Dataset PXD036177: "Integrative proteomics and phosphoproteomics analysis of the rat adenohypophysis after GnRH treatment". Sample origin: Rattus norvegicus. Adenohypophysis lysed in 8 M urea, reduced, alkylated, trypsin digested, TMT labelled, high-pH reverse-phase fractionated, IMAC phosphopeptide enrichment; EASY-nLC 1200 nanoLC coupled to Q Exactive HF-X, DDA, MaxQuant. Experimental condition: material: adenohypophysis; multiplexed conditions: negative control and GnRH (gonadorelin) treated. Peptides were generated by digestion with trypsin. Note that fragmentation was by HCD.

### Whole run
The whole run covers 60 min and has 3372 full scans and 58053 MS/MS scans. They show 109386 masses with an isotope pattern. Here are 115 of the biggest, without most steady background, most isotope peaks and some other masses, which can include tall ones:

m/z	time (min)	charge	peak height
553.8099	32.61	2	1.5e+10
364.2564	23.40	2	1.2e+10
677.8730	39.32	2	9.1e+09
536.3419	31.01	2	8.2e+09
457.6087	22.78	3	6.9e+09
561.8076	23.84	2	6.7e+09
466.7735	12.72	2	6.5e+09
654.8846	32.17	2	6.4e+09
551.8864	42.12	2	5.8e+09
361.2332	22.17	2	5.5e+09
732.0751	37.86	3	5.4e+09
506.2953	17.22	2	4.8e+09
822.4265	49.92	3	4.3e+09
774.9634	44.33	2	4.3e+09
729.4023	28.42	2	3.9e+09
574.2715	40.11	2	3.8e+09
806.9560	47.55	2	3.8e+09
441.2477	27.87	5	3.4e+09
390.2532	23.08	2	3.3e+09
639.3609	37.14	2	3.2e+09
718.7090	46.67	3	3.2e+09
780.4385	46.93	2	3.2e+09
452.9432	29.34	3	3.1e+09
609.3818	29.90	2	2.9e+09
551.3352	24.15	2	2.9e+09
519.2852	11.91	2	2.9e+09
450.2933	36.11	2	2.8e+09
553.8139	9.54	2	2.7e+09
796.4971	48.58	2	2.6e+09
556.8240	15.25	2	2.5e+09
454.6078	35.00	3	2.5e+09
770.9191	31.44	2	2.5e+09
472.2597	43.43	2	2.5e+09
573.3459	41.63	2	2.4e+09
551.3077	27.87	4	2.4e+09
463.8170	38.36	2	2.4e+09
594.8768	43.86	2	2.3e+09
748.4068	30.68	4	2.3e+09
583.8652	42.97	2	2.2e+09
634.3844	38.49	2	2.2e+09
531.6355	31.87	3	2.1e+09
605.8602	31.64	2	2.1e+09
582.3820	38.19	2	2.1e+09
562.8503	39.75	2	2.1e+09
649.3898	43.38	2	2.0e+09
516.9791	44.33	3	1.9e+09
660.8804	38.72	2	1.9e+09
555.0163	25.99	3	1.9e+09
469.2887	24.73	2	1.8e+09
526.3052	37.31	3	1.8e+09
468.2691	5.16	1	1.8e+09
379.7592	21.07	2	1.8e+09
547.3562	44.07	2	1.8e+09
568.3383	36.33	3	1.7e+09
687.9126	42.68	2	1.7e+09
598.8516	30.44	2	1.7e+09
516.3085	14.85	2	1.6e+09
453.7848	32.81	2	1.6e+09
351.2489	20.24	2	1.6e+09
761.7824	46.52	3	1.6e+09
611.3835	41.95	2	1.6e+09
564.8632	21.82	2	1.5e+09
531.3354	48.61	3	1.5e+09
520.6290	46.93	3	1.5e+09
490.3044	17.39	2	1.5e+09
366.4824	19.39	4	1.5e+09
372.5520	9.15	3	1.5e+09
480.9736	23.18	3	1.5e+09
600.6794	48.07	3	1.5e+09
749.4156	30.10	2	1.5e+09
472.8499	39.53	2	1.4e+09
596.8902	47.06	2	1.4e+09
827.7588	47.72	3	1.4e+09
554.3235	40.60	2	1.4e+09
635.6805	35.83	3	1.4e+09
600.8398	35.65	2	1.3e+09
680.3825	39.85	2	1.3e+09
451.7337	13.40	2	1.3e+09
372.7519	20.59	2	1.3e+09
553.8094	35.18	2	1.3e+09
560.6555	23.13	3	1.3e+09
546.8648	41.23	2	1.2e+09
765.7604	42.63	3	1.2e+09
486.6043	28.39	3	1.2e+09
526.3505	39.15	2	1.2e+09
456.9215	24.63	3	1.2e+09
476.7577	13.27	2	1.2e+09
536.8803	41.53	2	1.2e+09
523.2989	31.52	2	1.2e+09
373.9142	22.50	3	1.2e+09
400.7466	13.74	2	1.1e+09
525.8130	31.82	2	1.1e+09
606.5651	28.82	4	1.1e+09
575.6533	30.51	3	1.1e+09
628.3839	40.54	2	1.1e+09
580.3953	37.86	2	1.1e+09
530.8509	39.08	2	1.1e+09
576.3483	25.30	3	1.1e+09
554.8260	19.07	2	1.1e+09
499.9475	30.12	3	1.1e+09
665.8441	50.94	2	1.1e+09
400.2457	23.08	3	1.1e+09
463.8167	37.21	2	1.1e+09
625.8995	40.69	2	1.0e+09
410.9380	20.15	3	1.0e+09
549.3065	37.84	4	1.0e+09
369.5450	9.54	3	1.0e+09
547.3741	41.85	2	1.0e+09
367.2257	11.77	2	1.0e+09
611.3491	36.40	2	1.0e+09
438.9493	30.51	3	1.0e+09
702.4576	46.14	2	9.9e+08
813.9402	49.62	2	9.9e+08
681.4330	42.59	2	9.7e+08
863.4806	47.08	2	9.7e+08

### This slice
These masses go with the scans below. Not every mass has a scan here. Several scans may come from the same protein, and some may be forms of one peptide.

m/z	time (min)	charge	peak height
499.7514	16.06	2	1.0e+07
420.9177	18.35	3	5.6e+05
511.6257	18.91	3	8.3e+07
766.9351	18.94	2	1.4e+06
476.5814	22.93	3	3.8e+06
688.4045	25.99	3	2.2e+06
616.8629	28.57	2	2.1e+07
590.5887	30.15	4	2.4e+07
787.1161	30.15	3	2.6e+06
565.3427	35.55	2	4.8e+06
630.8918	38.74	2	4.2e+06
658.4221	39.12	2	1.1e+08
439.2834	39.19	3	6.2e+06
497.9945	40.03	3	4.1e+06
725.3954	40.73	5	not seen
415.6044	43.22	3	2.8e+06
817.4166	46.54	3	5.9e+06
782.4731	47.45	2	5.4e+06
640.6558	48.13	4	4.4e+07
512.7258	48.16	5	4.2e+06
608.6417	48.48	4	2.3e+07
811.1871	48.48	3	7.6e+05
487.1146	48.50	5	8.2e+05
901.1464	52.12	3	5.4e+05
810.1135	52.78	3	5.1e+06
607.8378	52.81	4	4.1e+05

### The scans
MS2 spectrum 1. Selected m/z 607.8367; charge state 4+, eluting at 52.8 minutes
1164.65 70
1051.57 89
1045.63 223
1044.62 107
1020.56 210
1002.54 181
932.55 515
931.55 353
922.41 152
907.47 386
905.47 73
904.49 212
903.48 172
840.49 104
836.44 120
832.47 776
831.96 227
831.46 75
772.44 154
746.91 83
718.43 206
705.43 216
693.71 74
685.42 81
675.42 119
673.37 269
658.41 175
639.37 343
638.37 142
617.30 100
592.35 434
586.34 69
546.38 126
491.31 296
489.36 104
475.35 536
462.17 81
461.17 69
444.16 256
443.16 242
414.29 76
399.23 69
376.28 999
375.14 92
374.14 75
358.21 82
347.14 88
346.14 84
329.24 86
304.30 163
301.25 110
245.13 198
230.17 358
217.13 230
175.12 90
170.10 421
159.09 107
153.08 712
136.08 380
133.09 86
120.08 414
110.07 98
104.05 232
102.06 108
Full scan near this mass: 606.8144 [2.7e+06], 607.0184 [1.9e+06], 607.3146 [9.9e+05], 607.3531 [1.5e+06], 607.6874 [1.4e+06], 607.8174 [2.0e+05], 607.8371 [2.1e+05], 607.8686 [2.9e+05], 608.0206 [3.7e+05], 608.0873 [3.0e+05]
Marked peaks: 376.28 -> y1 +K[TMT6plex], 475.35 -> y2 +V, 1051.57 -> y8, 1164.65 -> y9 +L, 586.34 -> b3 +[TMT6plex]-ELN, 673.37 -> b4 +S, 836.44 -> b5 +Y, 907.47 -> b6 +A, 1020.56 -> b7 +I, 1002.54 -> b7-H2O, 358.21 -> IPF internal, 617.30 -> PFLGSD internal, 102.06 -> E immonium, 104.05 -> M immonium, 120.08 -> F immonium, 136.08 -> Y immonium, 230.17 -> tag ion
Call: [TMT6plex]-ELNSYAIPFLGSDMSVVK[TMT6plex] [99%]
From: Saccharopine dehydrogenase-like oxidoreductase (Sccpdh, Q6AY30)

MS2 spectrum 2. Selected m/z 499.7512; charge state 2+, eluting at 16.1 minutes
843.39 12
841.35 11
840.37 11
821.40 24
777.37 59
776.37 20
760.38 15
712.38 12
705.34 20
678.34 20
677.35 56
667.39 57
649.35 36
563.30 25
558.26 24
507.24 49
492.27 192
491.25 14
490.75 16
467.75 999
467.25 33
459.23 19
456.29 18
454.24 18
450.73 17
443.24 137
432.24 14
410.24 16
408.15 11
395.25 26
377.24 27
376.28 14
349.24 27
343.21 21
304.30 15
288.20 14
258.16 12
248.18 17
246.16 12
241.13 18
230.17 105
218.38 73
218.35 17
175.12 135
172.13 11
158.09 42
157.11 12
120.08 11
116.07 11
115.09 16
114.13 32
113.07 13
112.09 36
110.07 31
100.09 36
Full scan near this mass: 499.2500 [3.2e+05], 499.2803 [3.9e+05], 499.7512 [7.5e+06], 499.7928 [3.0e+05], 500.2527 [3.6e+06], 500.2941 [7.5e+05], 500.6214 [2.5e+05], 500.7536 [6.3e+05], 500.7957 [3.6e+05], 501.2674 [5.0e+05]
Marked peaks: nothing assigned
Call: unknown

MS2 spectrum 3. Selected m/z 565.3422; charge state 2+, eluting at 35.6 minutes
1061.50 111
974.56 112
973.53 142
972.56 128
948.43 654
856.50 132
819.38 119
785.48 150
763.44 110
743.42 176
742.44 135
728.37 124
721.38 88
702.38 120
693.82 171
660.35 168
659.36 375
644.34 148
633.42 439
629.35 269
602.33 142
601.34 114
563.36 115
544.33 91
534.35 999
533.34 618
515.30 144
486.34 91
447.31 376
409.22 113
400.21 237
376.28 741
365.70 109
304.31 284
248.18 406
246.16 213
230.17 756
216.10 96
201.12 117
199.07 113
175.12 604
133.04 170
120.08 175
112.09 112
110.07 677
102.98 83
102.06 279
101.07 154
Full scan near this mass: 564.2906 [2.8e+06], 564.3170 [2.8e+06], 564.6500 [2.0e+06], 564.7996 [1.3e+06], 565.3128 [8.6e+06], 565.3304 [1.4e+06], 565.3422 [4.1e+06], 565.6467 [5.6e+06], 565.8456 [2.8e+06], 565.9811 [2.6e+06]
Marked peaks: 175.12 -> y1 +R, 486.34 -> y4 +VLV, 785.48 -> y7 +AVE, 515.30 -> b3 +[TMT6plex]-DAV, 644.34 -> b4 +E, 743.42 -> b5 +V, 856.50 -> b6 +L, 102.06 -> E immonium, 112.09 -> R-NH3 immonium, 230.17 -> tag ion
Call: [TMT6plex]-DAVEVLVR [90%]
From: Uveal autoantigen with coiled-coil domains and ankyrin repeats (Uaca, A6J551)
Probable co-eluting peptide: [TMT6plex]-NSLDC[Carbamidomethyl]EIVSAK[TMT6plex]/3 at m/z 565.31, with 376.28 -> y1, 447.31 -> y2, 534.35 -> y3, 544.33 -> b3, 633.42 -> y4, 659.36 -> b4, 948.43 -> b6

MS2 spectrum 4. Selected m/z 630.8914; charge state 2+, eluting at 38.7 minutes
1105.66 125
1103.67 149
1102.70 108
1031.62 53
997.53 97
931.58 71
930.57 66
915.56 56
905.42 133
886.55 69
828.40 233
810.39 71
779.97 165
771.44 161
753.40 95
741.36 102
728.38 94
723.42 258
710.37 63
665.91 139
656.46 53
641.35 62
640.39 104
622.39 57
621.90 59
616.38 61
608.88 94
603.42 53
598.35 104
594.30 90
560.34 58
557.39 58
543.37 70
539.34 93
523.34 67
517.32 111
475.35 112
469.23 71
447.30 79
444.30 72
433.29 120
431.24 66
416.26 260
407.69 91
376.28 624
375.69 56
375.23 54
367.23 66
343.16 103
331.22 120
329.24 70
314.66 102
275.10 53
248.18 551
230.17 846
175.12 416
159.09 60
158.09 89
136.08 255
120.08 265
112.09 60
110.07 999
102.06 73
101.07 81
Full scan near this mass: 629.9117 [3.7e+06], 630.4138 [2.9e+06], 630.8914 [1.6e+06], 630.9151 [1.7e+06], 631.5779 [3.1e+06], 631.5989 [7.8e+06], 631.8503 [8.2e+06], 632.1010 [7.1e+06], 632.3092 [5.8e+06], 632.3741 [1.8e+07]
Marked peaks: 175.12 -> y1 +R, 375.23 -> y3 +VT, 930.57 -> y8, 331.22 -> b1 +[TMT6plex]-T, 444.30 -> b2 +L, 557.39 -> b3 +L, 656.46 -> b4 +V, 886.55 -> b6 +TE, 158.09 -> y1-NH3, 102.06 -> E immonium, 112.09 -> R-NH3 immonium, 230.17 -> tag ion
Call: [TMT6plex]-TLLVTEVTR [90%]
From: SH3 domain-binding protein 4 (Sh3bp4, Q9JJS5)

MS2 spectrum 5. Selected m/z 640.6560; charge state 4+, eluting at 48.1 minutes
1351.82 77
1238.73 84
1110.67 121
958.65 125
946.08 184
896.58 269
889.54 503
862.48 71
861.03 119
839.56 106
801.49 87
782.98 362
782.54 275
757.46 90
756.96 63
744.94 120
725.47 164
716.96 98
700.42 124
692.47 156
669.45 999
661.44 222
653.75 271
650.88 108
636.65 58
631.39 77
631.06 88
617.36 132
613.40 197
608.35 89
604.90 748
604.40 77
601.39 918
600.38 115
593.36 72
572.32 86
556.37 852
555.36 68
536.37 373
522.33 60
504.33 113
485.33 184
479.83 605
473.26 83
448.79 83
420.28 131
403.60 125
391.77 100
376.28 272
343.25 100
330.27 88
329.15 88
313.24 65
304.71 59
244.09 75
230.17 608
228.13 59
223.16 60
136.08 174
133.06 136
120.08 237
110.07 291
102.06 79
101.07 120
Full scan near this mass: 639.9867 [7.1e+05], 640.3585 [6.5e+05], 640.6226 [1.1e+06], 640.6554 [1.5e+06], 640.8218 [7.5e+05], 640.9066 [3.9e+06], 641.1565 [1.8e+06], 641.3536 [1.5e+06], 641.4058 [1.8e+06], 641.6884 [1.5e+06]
Marked peaks: 376.28 -> y1 +K[TMT6plex], 504.33 -> y3 +GA, 601.39 -> y4 +P, 958.65 -> y5 +K[TMT6plex], 479.83 -> y5++, 536.37 -> y6++ +I, 604.90 -> y7++ +H, 403.60 -> y7+++, 661.44 -> y8++ +I, 725.47 -> y9++ +Q, 782.98 -> y10++ +D, 522.33 -> y10+++, 861.03 -> y12++ +GV, 889.54 -> y13++ +G, 593.36 -> y13+++, 946.08 -> y14++ +L, 631.06 -> y14+++, 343.25 -> b1 +[TMT6plex]-L, 485.33 -> b3 +AA, 556.37 -> b4 +A, 669.45 -> b5 +I, 782.54 -> b6 +L, 839.56 -> b7 +G, 896.58 -> b8 +G, 1110.67 -> b10 +VD, 1238.73 -> b11 +Q, 1351.82 -> b12 +I, 744.94 -> b13++ +H, 653.75 -> b15+++ +IK[TMT6plex], 716.96 -> y9-NH3++, 228.13 -> LGG internal, 244.09 -> DQ internal, 329.15 -> GGVD internal, 101.07 -> Q immonium, 110.07 -> H immonium, 230.17 -> tag ion
Call: [TMT6plex]-LAAAILGGVDQIHIK[TMT6plex]PGAK[TMT6plex] [99%]
From: rRNA 2'-O-methyltransferase fibrillarin (Fbl, P22509)

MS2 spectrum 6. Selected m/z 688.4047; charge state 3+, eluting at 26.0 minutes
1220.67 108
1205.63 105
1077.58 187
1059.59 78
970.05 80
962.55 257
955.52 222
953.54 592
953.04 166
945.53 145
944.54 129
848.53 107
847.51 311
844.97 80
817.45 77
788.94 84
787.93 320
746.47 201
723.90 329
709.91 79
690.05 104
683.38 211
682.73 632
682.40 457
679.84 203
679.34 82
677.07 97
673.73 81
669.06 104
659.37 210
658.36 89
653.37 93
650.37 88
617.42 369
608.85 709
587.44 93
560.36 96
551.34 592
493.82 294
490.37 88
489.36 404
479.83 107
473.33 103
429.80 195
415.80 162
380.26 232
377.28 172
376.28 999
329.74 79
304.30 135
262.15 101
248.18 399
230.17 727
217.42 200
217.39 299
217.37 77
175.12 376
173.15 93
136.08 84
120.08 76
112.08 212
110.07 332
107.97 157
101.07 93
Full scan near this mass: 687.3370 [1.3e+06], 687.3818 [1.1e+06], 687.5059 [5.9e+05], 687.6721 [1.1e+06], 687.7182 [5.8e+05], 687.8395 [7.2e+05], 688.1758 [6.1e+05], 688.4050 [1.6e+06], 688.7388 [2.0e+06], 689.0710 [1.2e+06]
Marked peaks: 376.28 -> y1 +K[TMT6plex], 489.36 -> y2 +L, 617.42 -> y3 +Q, 746.47 -> y4 +E, 847.51 -> y5 +T, 962.55 -> y6 +D, 1077.58 -> y7 +D, 1205.63 -> y8 +Q, 587.44 -> b1 +[TMT6plex]-K[TMT6plex], 329.74 -> b2++ +A, 380.26 -> b3++ +T, 429.80 -> b4++ +V, 493.82 -> b5++ +Q, 551.34 -> b6++ +D, 608.85 -> b7++ +D, 659.37 -> b8++ +T, 723.90 -> b9++ +E, 787.93 -> b10++ +Q, 944.54 -> y6-H2O, 650.37 -> b8-H2O++, 682.40 -> parent-H2O+++, 682.73 -> parent-NH3+++, 101.07 -> Q immonium, 230.17 -> tag ion
Call: [TMT6plex]-K[TMT6plex]ATVQDDTEQLK[TMT6plex] [99%]
From: Activity-dependent neuroprotector homeobox protein (Adnp, Q9JKL8)

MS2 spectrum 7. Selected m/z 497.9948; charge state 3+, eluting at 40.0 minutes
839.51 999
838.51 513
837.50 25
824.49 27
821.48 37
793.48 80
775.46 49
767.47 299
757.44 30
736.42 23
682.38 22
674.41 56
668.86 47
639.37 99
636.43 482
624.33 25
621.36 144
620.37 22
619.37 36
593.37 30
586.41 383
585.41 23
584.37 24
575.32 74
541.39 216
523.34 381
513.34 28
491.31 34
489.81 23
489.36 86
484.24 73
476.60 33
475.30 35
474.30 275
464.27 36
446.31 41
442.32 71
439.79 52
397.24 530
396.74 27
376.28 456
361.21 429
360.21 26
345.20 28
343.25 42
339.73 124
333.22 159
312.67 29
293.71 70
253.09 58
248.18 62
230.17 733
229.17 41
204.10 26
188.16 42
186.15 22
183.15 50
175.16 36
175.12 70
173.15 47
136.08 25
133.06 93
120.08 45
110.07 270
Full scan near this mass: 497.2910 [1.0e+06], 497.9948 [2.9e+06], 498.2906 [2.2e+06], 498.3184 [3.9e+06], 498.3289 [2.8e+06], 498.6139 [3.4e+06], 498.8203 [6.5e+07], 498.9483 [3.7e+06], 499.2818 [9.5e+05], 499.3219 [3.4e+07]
Marked peaks: 376.28 -> y1 +K[TMT6plex], 489.36 -> y2 +I, 586.41 -> y3 +P, 293.71 -> y3++, 343.25 -> b1 +[TMT6plex]-I, 442.32 -> b2 +V, 541.39 -> b3 +V, 339.73 -> b4++ +H, 793.48 -> b5 +D, 397.24 -> b5++, 110.07 -> H immonium, 230.17 -> tag ion
Call: [TMT6plex]-IVVHDIPIK[TMT6plex] [99%]
From: Checkpoint protein (Hus1, A6KJ83)

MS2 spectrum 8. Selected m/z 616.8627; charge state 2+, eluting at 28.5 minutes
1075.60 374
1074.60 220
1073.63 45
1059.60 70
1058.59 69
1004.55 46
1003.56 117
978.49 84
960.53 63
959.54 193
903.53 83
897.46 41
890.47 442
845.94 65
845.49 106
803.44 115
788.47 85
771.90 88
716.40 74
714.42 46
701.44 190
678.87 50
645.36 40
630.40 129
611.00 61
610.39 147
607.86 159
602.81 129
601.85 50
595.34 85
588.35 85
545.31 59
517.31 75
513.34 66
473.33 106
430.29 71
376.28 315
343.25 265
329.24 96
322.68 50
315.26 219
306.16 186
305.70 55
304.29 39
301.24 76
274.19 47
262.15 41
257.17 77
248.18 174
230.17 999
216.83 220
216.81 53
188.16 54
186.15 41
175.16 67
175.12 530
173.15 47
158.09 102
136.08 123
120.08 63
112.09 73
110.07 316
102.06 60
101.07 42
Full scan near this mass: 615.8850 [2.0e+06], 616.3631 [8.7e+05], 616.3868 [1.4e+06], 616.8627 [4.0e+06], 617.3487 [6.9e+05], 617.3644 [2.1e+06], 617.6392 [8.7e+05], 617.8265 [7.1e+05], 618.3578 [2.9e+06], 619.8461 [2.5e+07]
Marked peaks: 175.12 -> y1 +R, 274.19 -> y2 +V, 716.40 -> y7, 803.44 -> y8 +S, 890.47 -> y9 +S, 343.25 -> b1 +[TMT6plex]-I, 430.29 -> b2 +S, 630.40 -> b4 +SL, 701.44 -> b5 +A, 788.47 -> b6 +S, 845.49 -> b7 +G, 959.54 -> b8 +N, 158.09 -> y1-NH3, 315.26 -> a1, 607.86 -> parent-H2O++, 112.09 -> R-NH3 immonium, 230.17 -> tag ion
Call: [TMT6plex]-ISSLASGNVR [99%]
From: Activity-dependent neuroprotector homeobox protein (Adnp, Q9JKL8)

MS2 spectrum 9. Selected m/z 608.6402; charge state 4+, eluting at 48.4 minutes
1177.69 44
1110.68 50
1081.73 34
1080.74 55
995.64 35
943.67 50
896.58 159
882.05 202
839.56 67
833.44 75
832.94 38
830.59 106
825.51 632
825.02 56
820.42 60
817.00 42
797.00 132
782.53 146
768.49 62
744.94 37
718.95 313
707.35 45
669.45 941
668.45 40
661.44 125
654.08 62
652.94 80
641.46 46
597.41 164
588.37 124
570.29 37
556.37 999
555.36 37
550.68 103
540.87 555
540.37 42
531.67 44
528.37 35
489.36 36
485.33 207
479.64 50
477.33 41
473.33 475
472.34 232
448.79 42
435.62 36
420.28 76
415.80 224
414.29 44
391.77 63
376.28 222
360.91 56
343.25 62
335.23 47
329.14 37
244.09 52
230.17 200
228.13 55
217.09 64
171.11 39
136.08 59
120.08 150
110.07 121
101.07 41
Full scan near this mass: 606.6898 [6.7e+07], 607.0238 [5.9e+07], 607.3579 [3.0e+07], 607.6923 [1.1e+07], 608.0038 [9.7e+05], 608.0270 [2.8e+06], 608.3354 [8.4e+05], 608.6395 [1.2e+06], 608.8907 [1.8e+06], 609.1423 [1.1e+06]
Marked peaks: 376.28 -> y1 +K[TMT6plex], 473.33 -> y2 +P, 830.59 -> y3 +K[TMT6plex], 415.80 -> y3++, 943.67 -> y4 +I, 472.34 -> y4++, 1080.74 -> y5 +H, 540.87 -> y5++, 360.91 -> y5+++, 597.41 -> y6++ +I, 661.44 -> y7++ +Q, 718.95 -> y8++ +D, 479.64 -> y8+++, 768.49 -> y9++ +V, 797.00 -> y10++ +G, 531.67 -> y10+++, 825.51 -> y11++ +G, 550.68 -> y11+++, 882.05 -> y12++ +L, 588.37 -> y12+++, 343.25 -> b1 +[TMT6plex]-L, 414.29 -> b2 +A, 485.33 -> b3 +A, 556.37 -> b4 +A, 669.45 -> b5 +I, 782.53 -> b6 +L, 839.56 -> b7 +G, 896.58 -> b8 +G, 995.64 -> b9 +V, 1110.68 -> b10 +D, 744.94 -> b13++ +QIH, 817.00 -> y11-NH3++, 528.37 -> a4, 641.46 -> a5, 171.11 -> LG internal, 228.13 -> LGG internal, 244.09 -> DQ internal, 329.14 -> GGVD internal, 101.07 -> Q immonium, 110.07 -> H immonium, 230.17 -> tag ion
Call: [TMT6plex]-LAAAILGGVDQIHIK[TMT6plex]PK[TMT6plex] [99%]
From: a variant or close relative of rRNA 2'-O-methyltransferase fibrillarin (Fbl, P22509)

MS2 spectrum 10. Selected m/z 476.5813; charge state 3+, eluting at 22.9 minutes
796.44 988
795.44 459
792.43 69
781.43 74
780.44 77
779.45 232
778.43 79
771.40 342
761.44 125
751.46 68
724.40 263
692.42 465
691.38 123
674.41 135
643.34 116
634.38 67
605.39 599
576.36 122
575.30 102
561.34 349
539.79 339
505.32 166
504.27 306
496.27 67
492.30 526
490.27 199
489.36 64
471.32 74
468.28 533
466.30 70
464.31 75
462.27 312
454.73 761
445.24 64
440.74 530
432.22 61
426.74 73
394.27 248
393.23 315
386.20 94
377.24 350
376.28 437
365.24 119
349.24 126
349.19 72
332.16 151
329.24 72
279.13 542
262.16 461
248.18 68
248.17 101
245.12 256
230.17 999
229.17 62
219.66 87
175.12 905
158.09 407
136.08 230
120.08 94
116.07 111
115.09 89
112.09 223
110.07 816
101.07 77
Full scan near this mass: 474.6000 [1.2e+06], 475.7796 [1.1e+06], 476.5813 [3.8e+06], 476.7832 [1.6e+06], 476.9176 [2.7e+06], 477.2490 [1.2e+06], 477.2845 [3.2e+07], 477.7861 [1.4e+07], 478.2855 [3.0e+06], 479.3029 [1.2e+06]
Marked peaks: 279.13 -> y2 +PY, 496.27 -> b2 +[TMT6plex]-EH, 643.34 -> b3 +F, 771.40 -> b4 +Q, 386.20 -> b4++, 454.73 -> b5++ +H, 504.27 -> b6++ +V, 539.79 -> b7++ +A, 575.30 -> b8++ +A, 468.28 -> a2, 101.07 -> Q immonium, 110.07 -> H immonium, 120.08 -> F immonium, 136.08 -> Y immonium, 230.17 -> tag ion
Call: [TMT6plex]-EHFQHVAAPY [99%]
From: Activity-dependent neuroprotector homeobox protein (Adnp, Q9JKL8)

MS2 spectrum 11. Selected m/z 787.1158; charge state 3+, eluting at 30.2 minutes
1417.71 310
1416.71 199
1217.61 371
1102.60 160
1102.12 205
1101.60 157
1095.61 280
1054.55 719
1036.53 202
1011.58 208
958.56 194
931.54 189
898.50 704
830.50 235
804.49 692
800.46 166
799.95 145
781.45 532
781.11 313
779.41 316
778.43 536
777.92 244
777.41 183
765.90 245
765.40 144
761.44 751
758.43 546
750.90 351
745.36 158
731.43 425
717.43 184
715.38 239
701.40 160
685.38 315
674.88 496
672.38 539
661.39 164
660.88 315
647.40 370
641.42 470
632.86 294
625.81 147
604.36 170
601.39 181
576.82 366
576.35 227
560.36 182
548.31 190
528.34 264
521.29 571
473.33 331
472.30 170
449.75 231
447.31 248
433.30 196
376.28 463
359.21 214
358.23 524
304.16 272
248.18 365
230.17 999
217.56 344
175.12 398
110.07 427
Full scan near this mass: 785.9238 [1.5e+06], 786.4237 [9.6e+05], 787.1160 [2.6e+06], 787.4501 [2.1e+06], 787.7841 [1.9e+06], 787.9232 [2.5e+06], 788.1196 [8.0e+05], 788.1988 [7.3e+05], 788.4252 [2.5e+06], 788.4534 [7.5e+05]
Marked peaks: 376.28 -> y1 +K[TMT6plex], 447.31 -> y2 +A, 576.35 -> y3 +E, 647.40 -> y4 +A, 761.44 -> y5 +N, 898.50 -> y6 +H, 449.75 -> y6++, 1011.58 -> y7 +I, 604.36 -> y9++ +PV, 632.86 -> y10++ +G, 701.40 -> y11++ +H, 778.43 -> y13++ +PG, 528.34 -> b3 +[TMT6plex]-ANI, 641.42 -> b4 +I, 804.49 -> b5 +Y, 958.56 -> b7 +PG, 1095.61 -> b8 +H, 548.31 -> b8++, 576.82 -> b9++ +G, 674.88 -> b11++ +PV, 731.43 -> b12++ +I, 799.95 -> b13++ +H, 781.11 -> parent-H2O+++, 781.45 -> parent-NH3+++, 110.07 -> H immonium, 230.17 -> tag ion, 800.46 -> b13++ isotope
Call: [TMT6plex]-ANIIYPGHGPVIHNAEAK[TMT6plex] [99%]
From: Endoribonuclease LACTB2 (Lactb2, Q561R9)
Probable co-eluting peptide: [TMT6plex]-QYPLVTPNEER/2 at m/z 787.92, with 175.12 -> y1, 304.16 -> y2, 521.29 -> b2, 830.50 -> b5, 931.54 -> b6, 1054.55 -> y9, 1217.61 -> y10

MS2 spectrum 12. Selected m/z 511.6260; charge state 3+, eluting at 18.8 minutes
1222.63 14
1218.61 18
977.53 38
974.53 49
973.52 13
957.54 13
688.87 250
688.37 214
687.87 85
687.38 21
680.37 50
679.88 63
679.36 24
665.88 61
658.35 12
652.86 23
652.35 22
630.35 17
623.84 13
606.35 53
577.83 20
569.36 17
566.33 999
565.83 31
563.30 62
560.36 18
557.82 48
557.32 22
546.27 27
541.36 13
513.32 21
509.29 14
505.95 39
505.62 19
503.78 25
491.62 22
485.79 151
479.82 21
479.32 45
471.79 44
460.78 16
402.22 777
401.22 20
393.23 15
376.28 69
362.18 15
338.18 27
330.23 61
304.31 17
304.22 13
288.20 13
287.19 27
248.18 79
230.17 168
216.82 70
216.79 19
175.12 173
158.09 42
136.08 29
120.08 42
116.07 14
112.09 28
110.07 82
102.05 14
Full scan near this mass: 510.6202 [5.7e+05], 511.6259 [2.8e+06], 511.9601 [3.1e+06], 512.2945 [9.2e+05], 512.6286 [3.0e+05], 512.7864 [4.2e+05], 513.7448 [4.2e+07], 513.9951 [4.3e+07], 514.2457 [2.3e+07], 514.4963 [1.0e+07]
Marked peaks: 175.12 -> y1 +R, 563.30 -> y5, 460.78 -> y6++ +K[TMT6plex], 566.33 -> y8++ +PN, 623.84 -> y9++ +D, 287.19 -> b1 +[TMT6plex]-G, 402.22 -> b2 +D, 485.79 -> b5++ +PNK[TMT6plex], 577.83 -> b7++ +PS, 606.35 -> b8++ +G, 679.88 -> b9++ +F, 158.09 -> y1-NH3, 362.18 -> y3-NH3, 546.27 -> y5-NH3, 509.29 -> y7-NH3++, 557.32 -> y8-H2O++, 557.82 -> y8-NH3++, 505.62 -> parent-H2O+++, 505.95 -> parent-NH3+++, 569.36 -> PNK[TMT6plex] internal, 112.09 -> R-NH3 immonium, 120.08 -> F immonium, 230.17 -> tag ion
Call: [TMT6plex]-GDPNK[TMT6plex]PSGFR [99%]
From: PDZ and LIM domain protein 1 (Pdlim1, P52944)

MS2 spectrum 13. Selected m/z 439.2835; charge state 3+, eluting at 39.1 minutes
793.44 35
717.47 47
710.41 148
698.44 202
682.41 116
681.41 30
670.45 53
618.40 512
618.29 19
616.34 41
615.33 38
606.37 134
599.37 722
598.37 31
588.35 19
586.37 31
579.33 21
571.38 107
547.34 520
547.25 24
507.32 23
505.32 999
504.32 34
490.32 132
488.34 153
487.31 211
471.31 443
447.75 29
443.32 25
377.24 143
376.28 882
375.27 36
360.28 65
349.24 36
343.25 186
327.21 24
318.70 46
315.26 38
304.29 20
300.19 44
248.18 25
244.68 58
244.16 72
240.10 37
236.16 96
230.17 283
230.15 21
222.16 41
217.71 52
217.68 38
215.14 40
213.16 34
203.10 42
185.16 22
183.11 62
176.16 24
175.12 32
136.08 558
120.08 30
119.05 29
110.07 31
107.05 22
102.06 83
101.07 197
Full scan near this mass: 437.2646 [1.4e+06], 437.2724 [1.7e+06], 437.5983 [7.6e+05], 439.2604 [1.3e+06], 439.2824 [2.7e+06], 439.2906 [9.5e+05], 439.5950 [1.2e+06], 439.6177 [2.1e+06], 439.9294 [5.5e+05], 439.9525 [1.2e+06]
Marked peaks: 376.28 -> y1 +K[TMT6plex], 505.32 -> y2 +E, 618.40 -> y3 +L, 717.47 -> y4 +V, 343.25 -> b1 +[TMT6plex]-L, 471.31 -> b2 +Q, 599.37 -> b3 +Q, 698.44 -> b4 +V, 487.31 -> y2-H2O, 244.16 -> y2-H2O++, 681.41 -> b4-NH3, 315.26 -> a1, 443.32 -> a2, 571.38 -> a3, 670.45 -> a4, 185.16 -> VL-CO internal, 213.16 -> VL internal, 101.07 -> Q immonium, 102.06 -> E immonium, 230.17 -> tag ion
Call: [TMT6plex]-LQQVLEK[TMT6plex] [99%]
From: Saccharopine dehydrogenase-like oxidoreductase (Sccpdh, Q6AY30)

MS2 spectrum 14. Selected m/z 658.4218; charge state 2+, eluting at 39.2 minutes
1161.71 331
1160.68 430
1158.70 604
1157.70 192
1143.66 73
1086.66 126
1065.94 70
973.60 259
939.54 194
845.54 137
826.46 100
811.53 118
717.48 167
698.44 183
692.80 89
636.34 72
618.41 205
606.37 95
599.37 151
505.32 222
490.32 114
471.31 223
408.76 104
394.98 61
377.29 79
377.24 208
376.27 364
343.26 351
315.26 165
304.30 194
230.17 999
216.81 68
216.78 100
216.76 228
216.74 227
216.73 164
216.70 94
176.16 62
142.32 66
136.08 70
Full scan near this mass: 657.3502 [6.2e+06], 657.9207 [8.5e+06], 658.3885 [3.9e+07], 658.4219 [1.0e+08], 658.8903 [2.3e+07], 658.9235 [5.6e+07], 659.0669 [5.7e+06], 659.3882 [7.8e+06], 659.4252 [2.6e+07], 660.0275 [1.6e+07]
The same neutral mass as scan 13, at another charge and at about the same time. The peaks in common include that scan's b1, b2, b3, b4, y1, y2, y3 and y4.
Marked peaks: 376.27 -> y1 +K[TMT6plex], 505.32 -> y2 +E, 618.41 -> y3 +L, 717.48 -> y4 +V, 845.54 -> y5 +Q, 973.60 -> y6 +Q, 343.26 -> b1 +[TMT6plex]-L, 471.31 -> b2 +Q, 599.37 -> b3 +Q, 698.44 -> b4 +V, 811.53 -> b5 +L, 315.26 -> a1, 230.17 -> tag ion
Call: [TMT6plex]-LQQVLEK[TMT6plex] [99%]
From: Saccharopine dehydrogenase-like oxidoreductase (Sccpdh, Q6AY30)

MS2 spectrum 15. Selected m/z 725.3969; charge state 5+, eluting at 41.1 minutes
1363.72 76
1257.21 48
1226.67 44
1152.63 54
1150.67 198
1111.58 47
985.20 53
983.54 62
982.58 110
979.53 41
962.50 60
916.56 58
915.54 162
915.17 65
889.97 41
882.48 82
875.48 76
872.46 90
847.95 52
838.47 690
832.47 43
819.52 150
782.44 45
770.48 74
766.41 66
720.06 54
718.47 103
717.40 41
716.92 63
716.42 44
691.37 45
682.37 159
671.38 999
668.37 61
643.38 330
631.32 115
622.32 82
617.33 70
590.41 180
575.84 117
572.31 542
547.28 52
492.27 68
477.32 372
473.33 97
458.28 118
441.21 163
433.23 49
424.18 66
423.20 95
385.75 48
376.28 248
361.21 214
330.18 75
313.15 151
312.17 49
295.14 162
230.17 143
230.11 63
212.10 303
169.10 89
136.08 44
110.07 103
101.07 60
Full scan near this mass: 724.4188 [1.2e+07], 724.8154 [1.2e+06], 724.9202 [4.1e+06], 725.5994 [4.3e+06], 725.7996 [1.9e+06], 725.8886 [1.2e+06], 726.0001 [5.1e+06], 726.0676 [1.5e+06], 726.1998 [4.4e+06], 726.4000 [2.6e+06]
Marked peaks: nothing assigned
Call: no reliable match

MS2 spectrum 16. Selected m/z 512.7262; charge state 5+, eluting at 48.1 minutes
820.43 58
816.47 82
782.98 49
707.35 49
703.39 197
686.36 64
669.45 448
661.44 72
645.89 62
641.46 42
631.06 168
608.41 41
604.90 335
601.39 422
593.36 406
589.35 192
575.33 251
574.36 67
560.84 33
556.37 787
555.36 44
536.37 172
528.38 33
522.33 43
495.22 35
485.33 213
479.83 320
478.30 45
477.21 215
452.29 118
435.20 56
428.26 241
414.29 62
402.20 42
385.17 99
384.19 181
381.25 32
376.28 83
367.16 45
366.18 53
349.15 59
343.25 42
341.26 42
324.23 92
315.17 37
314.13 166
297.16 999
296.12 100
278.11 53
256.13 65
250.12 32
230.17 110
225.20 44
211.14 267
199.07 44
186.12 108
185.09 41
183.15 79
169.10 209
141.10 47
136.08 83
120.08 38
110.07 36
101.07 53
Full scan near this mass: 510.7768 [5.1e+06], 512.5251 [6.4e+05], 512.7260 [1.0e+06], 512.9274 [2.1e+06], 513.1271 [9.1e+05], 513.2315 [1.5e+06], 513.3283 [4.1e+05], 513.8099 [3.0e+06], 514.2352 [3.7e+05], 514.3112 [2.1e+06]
Same neutral mass as scan 5, at another charge and at about the same time. The peaks in common include that scan's y5++, y6++, y7++, y8++, y10++, y10+++, y13+++ and y14+++.
Marked peaks: 376.28 -> y1 +K[TMT6plex], 601.39 -> y4 +PGA, 479.83 -> y5++ +K[TMT6plex], 536.37 -> y6++ +I, 604.90 -> y7++ +H, 661.44 -> y8++ +I, 782.98 -> y10++ +DQ, 522.33 -> y10+++, 574.36 -> y12+++ +GV, 593.36 -> y13+++ +G, 631.06 -> y14+++ +L, 343.25 -> b1 +[TMT6plex]-L, 414.29 -> b2 +A, 485.33 -> b3 +A, 556.37 -> b4 +A, 669.45 -> b5 +I, 641.46 -> a5, 608.41 -> HIK[TMT6plex] internal, 101.07 -> Q immonium, 110.07 -> H immonium, 230.17 -> tag ion
Call: [TMT6plex]-LAAAILGGVDQIHIK[TMT6plex]PGAK[TMT6plex] [99%]
From: rRNA 2'-O-methyltransferase fibrillarin (Fbl, P22509)

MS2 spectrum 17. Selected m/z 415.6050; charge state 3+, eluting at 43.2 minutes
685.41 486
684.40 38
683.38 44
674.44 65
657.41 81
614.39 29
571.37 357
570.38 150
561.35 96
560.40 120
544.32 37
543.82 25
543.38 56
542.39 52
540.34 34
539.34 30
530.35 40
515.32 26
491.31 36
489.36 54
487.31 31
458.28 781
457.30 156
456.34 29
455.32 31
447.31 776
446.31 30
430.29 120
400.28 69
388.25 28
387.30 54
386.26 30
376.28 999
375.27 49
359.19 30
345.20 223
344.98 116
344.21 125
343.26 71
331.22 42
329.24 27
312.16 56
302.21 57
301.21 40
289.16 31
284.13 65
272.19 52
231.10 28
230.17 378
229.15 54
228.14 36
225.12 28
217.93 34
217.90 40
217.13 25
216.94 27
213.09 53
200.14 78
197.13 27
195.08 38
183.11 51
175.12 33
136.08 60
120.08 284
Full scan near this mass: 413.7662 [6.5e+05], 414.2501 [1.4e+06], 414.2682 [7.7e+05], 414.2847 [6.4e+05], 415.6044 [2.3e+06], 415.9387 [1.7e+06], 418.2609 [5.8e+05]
Marked peaks: 376.28 -> y1 +K[TMT6plex], 447.31 -> y2 +A, 560.40 -> y3 +L, 674.44 -> y4 +N, 345.20 -> b1 +[TMT6plex]-D, 458.28 -> b2 +L, 571.37 -> b3 +I, 685.41 -> b4 +N, 542.39 -> y3-H2O, 272.19 -> y3-NH3++, 657.41 -> y4-NH3, 430.29 -> a2, 200.14 -> IN-CO internal, 228.14 -> IN internal, 230.17 -> tag ion
Call: [TMT6plex]-DLINLAK[TMT6plex] [98%]
From: rRNA 2'-O-methyltransferase fibrillarin (Fbl, P22509)

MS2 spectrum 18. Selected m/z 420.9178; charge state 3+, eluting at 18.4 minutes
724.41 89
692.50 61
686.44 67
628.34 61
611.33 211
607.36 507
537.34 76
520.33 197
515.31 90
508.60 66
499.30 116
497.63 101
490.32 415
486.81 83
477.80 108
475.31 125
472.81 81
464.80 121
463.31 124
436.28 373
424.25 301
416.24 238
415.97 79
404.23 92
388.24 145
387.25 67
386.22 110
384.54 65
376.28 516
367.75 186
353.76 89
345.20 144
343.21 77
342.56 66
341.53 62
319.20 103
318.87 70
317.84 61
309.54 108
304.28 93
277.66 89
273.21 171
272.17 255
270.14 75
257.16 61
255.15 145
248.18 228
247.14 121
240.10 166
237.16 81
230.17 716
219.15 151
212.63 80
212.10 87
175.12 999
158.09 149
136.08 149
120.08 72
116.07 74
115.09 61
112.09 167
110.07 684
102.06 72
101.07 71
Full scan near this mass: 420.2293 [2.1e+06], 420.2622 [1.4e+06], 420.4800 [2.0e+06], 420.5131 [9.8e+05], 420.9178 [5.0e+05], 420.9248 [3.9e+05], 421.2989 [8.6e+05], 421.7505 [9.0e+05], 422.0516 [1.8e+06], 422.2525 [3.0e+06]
Marked peaks: 175.12 -> y1 +R, 277.66 -> y4++ +HLE, 611.33 -> y5 +G, 724.41 -> y6 +L, 424.25 -> b2 +[TMT6plex]-GH, 212.63 -> b2++, 537.34 -> b3 +L, 158.09 -> y1-NH3, 102.06 -> E immonium, 110.07 -> H immonium, 112.09 -> R-NH3 immonium, 230.17 -> tag ion
Call: [TMT6plex]-GHLLGHLER [95%]
From: Pleckstrin homology domain-containing family H member 3 (Plekhh3, Q3B7L1)

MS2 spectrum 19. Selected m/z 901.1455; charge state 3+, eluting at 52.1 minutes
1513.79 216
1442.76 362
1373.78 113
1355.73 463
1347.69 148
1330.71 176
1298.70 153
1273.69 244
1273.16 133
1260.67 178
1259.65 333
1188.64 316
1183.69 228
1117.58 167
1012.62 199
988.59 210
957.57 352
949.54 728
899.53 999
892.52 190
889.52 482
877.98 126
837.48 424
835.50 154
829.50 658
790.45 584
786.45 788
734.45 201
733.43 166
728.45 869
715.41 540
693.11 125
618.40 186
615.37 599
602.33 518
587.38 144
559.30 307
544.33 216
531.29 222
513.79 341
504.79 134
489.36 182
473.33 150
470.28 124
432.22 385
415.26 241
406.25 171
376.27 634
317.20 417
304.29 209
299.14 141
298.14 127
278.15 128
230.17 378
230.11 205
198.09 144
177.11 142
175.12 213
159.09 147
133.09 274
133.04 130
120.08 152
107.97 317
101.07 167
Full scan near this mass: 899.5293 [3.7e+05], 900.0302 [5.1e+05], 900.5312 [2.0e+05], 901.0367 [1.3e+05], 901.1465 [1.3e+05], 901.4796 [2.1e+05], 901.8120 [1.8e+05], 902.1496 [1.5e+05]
Marked peaks: 175.12 -> y1 +R, 317.20 -> y3 +AA, 432.22 -> y4 +D, 531.29 -> y5 +V, 602.33 -> y6 +A, 715.41 -> y7 +L, 786.45 -> y8 +A, 899.53 -> y9 +L, 1012.62 -> y10 +I, 1183.69 -> y12 +GN, 1298.70 -> y13 +D, 1355.73 -> y14 +G, 1442.76 -> y15 +S, 1513.79 -> y16 +A, 544.33 -> b3 +[TMT6plex]-SLN, 615.37 -> b4 +A, 728.45 -> b5 +L, 829.50 -> b6 +T, 957.57 -> b7 +Q, 1117.58 -> b8 +C[Carbamidomethyl], 1188.64 -> b9 +A, 1259.65 -> b10 +A, 230.11 -> TQ internal, 101.07 -> Q immonium, 133.04 -> C(cam) immonium, 230.17 -> tag ion
Call: [TMT6plex]-SLNALTQC[Carbamidomethyl]AASGDGNILALAVDAAR [99%]
From: Methylmalonyl-CoA mutase, mitochondrial (Mmut, D3ZKG1)

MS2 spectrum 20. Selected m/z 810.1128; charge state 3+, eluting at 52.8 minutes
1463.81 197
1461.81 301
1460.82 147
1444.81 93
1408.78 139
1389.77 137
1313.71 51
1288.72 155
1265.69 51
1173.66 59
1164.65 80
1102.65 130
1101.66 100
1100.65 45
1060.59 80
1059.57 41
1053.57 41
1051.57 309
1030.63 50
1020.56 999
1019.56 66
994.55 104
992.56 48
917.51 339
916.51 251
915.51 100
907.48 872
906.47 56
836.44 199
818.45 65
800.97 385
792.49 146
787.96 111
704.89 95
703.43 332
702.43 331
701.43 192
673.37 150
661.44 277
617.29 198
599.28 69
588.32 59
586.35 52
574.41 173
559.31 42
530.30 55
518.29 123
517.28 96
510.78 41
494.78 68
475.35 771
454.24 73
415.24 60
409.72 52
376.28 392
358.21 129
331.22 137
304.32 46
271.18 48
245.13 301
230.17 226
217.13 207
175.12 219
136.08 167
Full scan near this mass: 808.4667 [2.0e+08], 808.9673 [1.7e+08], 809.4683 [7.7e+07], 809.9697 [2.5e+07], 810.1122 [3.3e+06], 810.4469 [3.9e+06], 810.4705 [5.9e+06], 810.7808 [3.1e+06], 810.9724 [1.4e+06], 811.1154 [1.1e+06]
The same neutral mass as scan 1, in a different charge state and at about the same time. Recurring here: scan 1's b4, b5, b6, b7, y1, y2, y8 and y9.
Marked peaks: 376.28 -> y1 +K[TMT6plex], 475.35 -> y2 +V, 574.41 -> y3 +V, 661.44 -> y4 +S, 792.49 -> y5 +M, 994.55 -> y7 +SD, 1051.57 -> y8 +G, 1164.65 -> y9 +L, 1408.78 -> y11 +PF, 704.89 -> y11++, 586.35 -> b3 +[TMT6plex]-ELN, 673.37 -> b4 +S, 836.44 -> b5 +Y, 907.48 -> b6 +A, 1020.56 -> b7 +I, 517.28 -> y8-H2O++, 331.22 -> a1, 992.56 -> a7, 217.13 -> PF-CO internal, 245.13 -> PF internal, 358.21 -> IPF internal, 415.24 -> PFLG internal, 617.29 -> PFLGSD internal, 136.08 -> Y immonium, 230.17 -> tag ion
Call: [TMT6plex]-ELNSYAIPFLGSDMSVVK[TMT6plex] [99%]
From: Saccharopine dehydrogenase-like oxidoreductase (Sccpdh, Q6AY30)

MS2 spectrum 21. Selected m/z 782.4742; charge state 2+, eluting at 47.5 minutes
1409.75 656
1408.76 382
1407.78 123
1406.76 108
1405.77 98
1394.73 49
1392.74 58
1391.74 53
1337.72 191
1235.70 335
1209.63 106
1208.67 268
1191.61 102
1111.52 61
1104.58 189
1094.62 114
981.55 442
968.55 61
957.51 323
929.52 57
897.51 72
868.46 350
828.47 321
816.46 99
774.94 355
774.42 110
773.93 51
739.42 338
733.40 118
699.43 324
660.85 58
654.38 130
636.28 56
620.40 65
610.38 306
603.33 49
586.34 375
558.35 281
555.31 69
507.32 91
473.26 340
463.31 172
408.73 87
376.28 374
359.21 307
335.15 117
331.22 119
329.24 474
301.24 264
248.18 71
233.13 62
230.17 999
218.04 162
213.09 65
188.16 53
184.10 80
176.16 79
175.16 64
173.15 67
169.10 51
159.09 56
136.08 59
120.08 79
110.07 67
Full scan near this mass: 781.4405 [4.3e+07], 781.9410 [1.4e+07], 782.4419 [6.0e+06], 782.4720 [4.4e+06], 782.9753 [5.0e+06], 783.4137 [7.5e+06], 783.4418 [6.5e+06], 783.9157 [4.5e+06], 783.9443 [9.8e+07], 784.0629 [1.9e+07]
Marked peaks: 376.28 -> y1 +K[TMT6plex], 507.32 -> y2 +M, 620.40 -> y3 +I, 897.51 -> y5 +NY, 968.55 -> y6 +A, 1235.70 -> y9 +PAV, 329.24 -> b1 +[TMT6plex]-V, 301.24 -> a1, 136.08 -> Y immonium, 230.17 -> tag ion
Call: [TMT6plex]-VPAVANYIMK[TMT6plex] [99%]
From: Activity-dependent neuroprotector homeobox protein (Adnp, Q9JKL8)

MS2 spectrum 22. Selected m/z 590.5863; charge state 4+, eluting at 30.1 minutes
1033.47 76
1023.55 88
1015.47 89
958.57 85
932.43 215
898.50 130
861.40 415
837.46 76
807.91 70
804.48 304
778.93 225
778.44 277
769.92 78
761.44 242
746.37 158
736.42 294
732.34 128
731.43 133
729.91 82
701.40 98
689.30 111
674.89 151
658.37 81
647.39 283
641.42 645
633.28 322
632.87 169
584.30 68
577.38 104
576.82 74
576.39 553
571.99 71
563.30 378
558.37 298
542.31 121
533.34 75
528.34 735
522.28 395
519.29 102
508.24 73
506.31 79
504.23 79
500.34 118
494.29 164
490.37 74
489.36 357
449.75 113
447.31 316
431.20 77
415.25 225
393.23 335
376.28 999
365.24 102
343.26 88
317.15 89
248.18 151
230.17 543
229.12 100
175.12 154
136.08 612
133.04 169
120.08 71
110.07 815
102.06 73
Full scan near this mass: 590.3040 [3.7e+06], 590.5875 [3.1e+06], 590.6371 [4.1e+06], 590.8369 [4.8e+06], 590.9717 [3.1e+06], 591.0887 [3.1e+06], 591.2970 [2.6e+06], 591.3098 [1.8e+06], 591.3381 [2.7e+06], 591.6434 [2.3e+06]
Same neutral mass as scan 11, in a different charge state and at about the same time. The peaks in common include that scan's y1, y2, y4, y5, y6, y6++, y10++ and y11++.
Marked peaks: 376.28 -> y1 +K[TMT6plex], 447.31 -> y2 +A, 647.39 -> y4 +AE, 761.44 -> y5 +N, 898.50 -> y6 +H, 449.75 -> y6++, 632.87 -> y10++, 701.40 -> y11++ +H, 729.91 -> y12++ +G, 519.29 -> y13+++ +P, 415.25 -> b2 +[TMT6plex]-AN, 528.34 -> b3 +I, 641.42 -> b4 +I, 804.48 -> b5 +Y, 958.57 -> b7 +PG, 576.82 -> b9++ +HG, 674.89 -> b11++ +PV, 731.43 -> b12++ +I, 769.92 -> y13-NH3++, 500.34 -> a3, 102.06 -> E immonium, 110.07 -> H immonium, 136.08 -> Y immonium, 230.17 -> tag ion
Call: [TMT6plex]-ANIIYPGHGPVIHNAEAK[TMT6plex] [99%]
From: Endoribonuclease LACTB2 (Lactb2, Q561R9)
Probable co-eluting peptide: [TMT6plex]-NC[Carbamidomethyl]ELDATC[Carbamidomethyl]SIK[TMT6plex]/3 at m/z 590.31, with 489.36 -> y2, 576.39 -> y3, 736.42 -> y4, 746.37 -> b4, 861.40 -> b5, 932.43 -> b6

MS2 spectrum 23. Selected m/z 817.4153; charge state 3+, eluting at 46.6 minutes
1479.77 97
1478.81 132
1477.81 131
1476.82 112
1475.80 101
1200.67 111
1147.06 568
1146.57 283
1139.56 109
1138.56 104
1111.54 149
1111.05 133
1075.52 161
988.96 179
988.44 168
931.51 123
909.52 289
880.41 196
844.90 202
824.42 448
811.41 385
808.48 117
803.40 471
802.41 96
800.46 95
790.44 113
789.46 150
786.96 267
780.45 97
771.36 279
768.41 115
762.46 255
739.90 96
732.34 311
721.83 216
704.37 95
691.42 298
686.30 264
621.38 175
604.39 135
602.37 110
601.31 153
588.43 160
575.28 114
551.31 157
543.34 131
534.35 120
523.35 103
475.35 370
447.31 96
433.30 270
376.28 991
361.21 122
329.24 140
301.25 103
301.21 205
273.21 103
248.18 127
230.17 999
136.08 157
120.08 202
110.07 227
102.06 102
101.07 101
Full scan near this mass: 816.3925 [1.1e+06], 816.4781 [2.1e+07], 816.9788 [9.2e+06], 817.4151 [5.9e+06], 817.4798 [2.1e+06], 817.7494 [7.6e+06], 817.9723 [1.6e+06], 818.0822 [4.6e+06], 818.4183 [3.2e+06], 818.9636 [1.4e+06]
Marked peaks: 376.28 -> y1 +K[TMT6plex], 475.35 -> y2 +V, 604.39 -> y3 +E, 691.42 -> y4 +S, 762.46 -> y5 +A, 909.52 -> y6 +F, 824.42 -> y14++, 1075.52 -> y18++, 301.21 -> b1 +[TMT6plex]-A, 575.28 -> b3 +NC[Carbamidomethyl], 803.40 -> b5 +ID, 273.21 -> a1, 811.41 -> parent-H2O+++, 102.06 -> E immonium, 120.08 -> F immonium, 230.17 -> tag ion
Call: [TMT6plex]-ANC[Carbamidomethyl]IDSTASAEAVFASEVK[TMT6plex] with a sodium ion in place of a proton (+21.982 Da) (unlocalised) [90%]
From: rRNA 2'-O-methyltransferase fibrillarin (Fbl, P22509)

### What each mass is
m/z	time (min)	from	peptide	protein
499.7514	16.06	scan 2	unknown	-
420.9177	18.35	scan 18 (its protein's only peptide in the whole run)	[TMT6plex]-GHLLGHLER	Plekhh3 (rests on one peptide)
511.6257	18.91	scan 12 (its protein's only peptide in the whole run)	[TMT6plex]-GDPNK[TMT6plex]PSGFR	Pdlim1 (rests on one peptide)
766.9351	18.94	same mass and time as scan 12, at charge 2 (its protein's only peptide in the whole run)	[TMT6plex]-GDPNK[TMT6plex]PSGFR	Pdlim1 (rests on one peptide)
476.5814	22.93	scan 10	[TMT6plex]-EHFQHVAAPY	Adnp
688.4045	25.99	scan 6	[TMT6plex]-K[TMT6plex]ATVQDDTEQLK[TMT6plex]	Adnp
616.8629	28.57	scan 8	[TMT6plex]-ISSLASGNVR	Adnp
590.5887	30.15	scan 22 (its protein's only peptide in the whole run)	[TMT6plex]-ANIIYPGHGPVIHNAEAK[TMT6plex]	Lactb2 (rests on one peptide)
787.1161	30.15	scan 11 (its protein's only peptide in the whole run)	[TMT6plex]-ANIIYPGHGPVIHNAEAK[TMT6plex]	Lactb2 (rests on one peptide)
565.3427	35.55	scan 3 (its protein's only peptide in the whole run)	[TMT6plex]-DAVEVLVR	Uaca (rests on one peptide)
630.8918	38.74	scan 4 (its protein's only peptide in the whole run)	[TMT6plex]-TLLVTEVTR	Sh3bp4 (rests on one peptide)
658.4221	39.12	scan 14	[TMT6plex]-LQQVLEK[TMT6plex]	Sccpdh
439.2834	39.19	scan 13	[TMT6plex]-LQQVLEK[TMT6plex]	Sccpdh
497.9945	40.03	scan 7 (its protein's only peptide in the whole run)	[TMT6plex]-IVVHDIPIK[TMT6plex]	Hus1 (rests on one peptide)
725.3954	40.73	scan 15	unknown	-
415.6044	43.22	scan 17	[TMT6plex]-DLINLAK[TMT6plex]	Fbl
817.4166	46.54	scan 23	[TMT6plex]-ANC[Carbamidomethyl]IDSTASAEAVFASEVK[TMT6plex] + a sodium ion in place of a proton (+21.982 Da) (site open)	Fbl
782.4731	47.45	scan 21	[TMT6plex]-VPAVANYIMK[TMT6plex]	Adnp
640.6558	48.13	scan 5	[TMT6plex]-LAAAILGGVDQIHIK[TMT6plex]PGAK[TMT6plex]	Fbl
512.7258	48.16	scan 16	[TMT6plex]-LAAAILGGVDQIHIK[TMT6plex]PGAK[TMT6plex]	Fbl
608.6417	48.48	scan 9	[TMT6plex]-LAAAILGGVDQIHIK[TMT6plex]PK[TMT6plex]	a variant or close relative of Fbl
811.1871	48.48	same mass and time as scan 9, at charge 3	[TMT6plex]-LAAAILGGVDQIHIK[TMT6plex]PK[TMT6plex]	a variant or close relative of Fbl
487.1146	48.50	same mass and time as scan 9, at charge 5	[TMT6plex]-LAAAILGGVDQIHIK[TMT6plex]PK[TMT6plex]	a variant or close relative of Fbl
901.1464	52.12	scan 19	[TMT6plex]-SLNALTQC[Carbamidomethyl]AASGDGNILALAVDAAR	Mmut
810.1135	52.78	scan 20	[TMT6plex]-ELNSYAIPFLGSDMSVVK[TMT6plex]	Sccpdh
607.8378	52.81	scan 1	[TMT6plex]-ELNSYAIPFLGSDMSVVK[TMT6plex]	Sccpdh

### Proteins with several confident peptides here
- Scans 1, 13, 14 and 20: 2 peptides of Saccharopine dehydrogenase-like oxidoreductase (Sccpdh, Q6AY30). These scans cover residues 52-58 and 240-257 of its 429 residues.
- Scans 5, 9, 16, 17 and 23: 4 peptides of rRNA 2'-O-methyltransferase fibrillarin (Fbl, P22509) or of its close relatives.
- Scans 6, 8, 10 and 21: 4 peptides of Activity-dependent neuroprotector homeobox protein (Adnp, Q9JKL8). These scans cover residues 187-196, 287-296, 474-483 and 1017-1028 of its 1103 residues.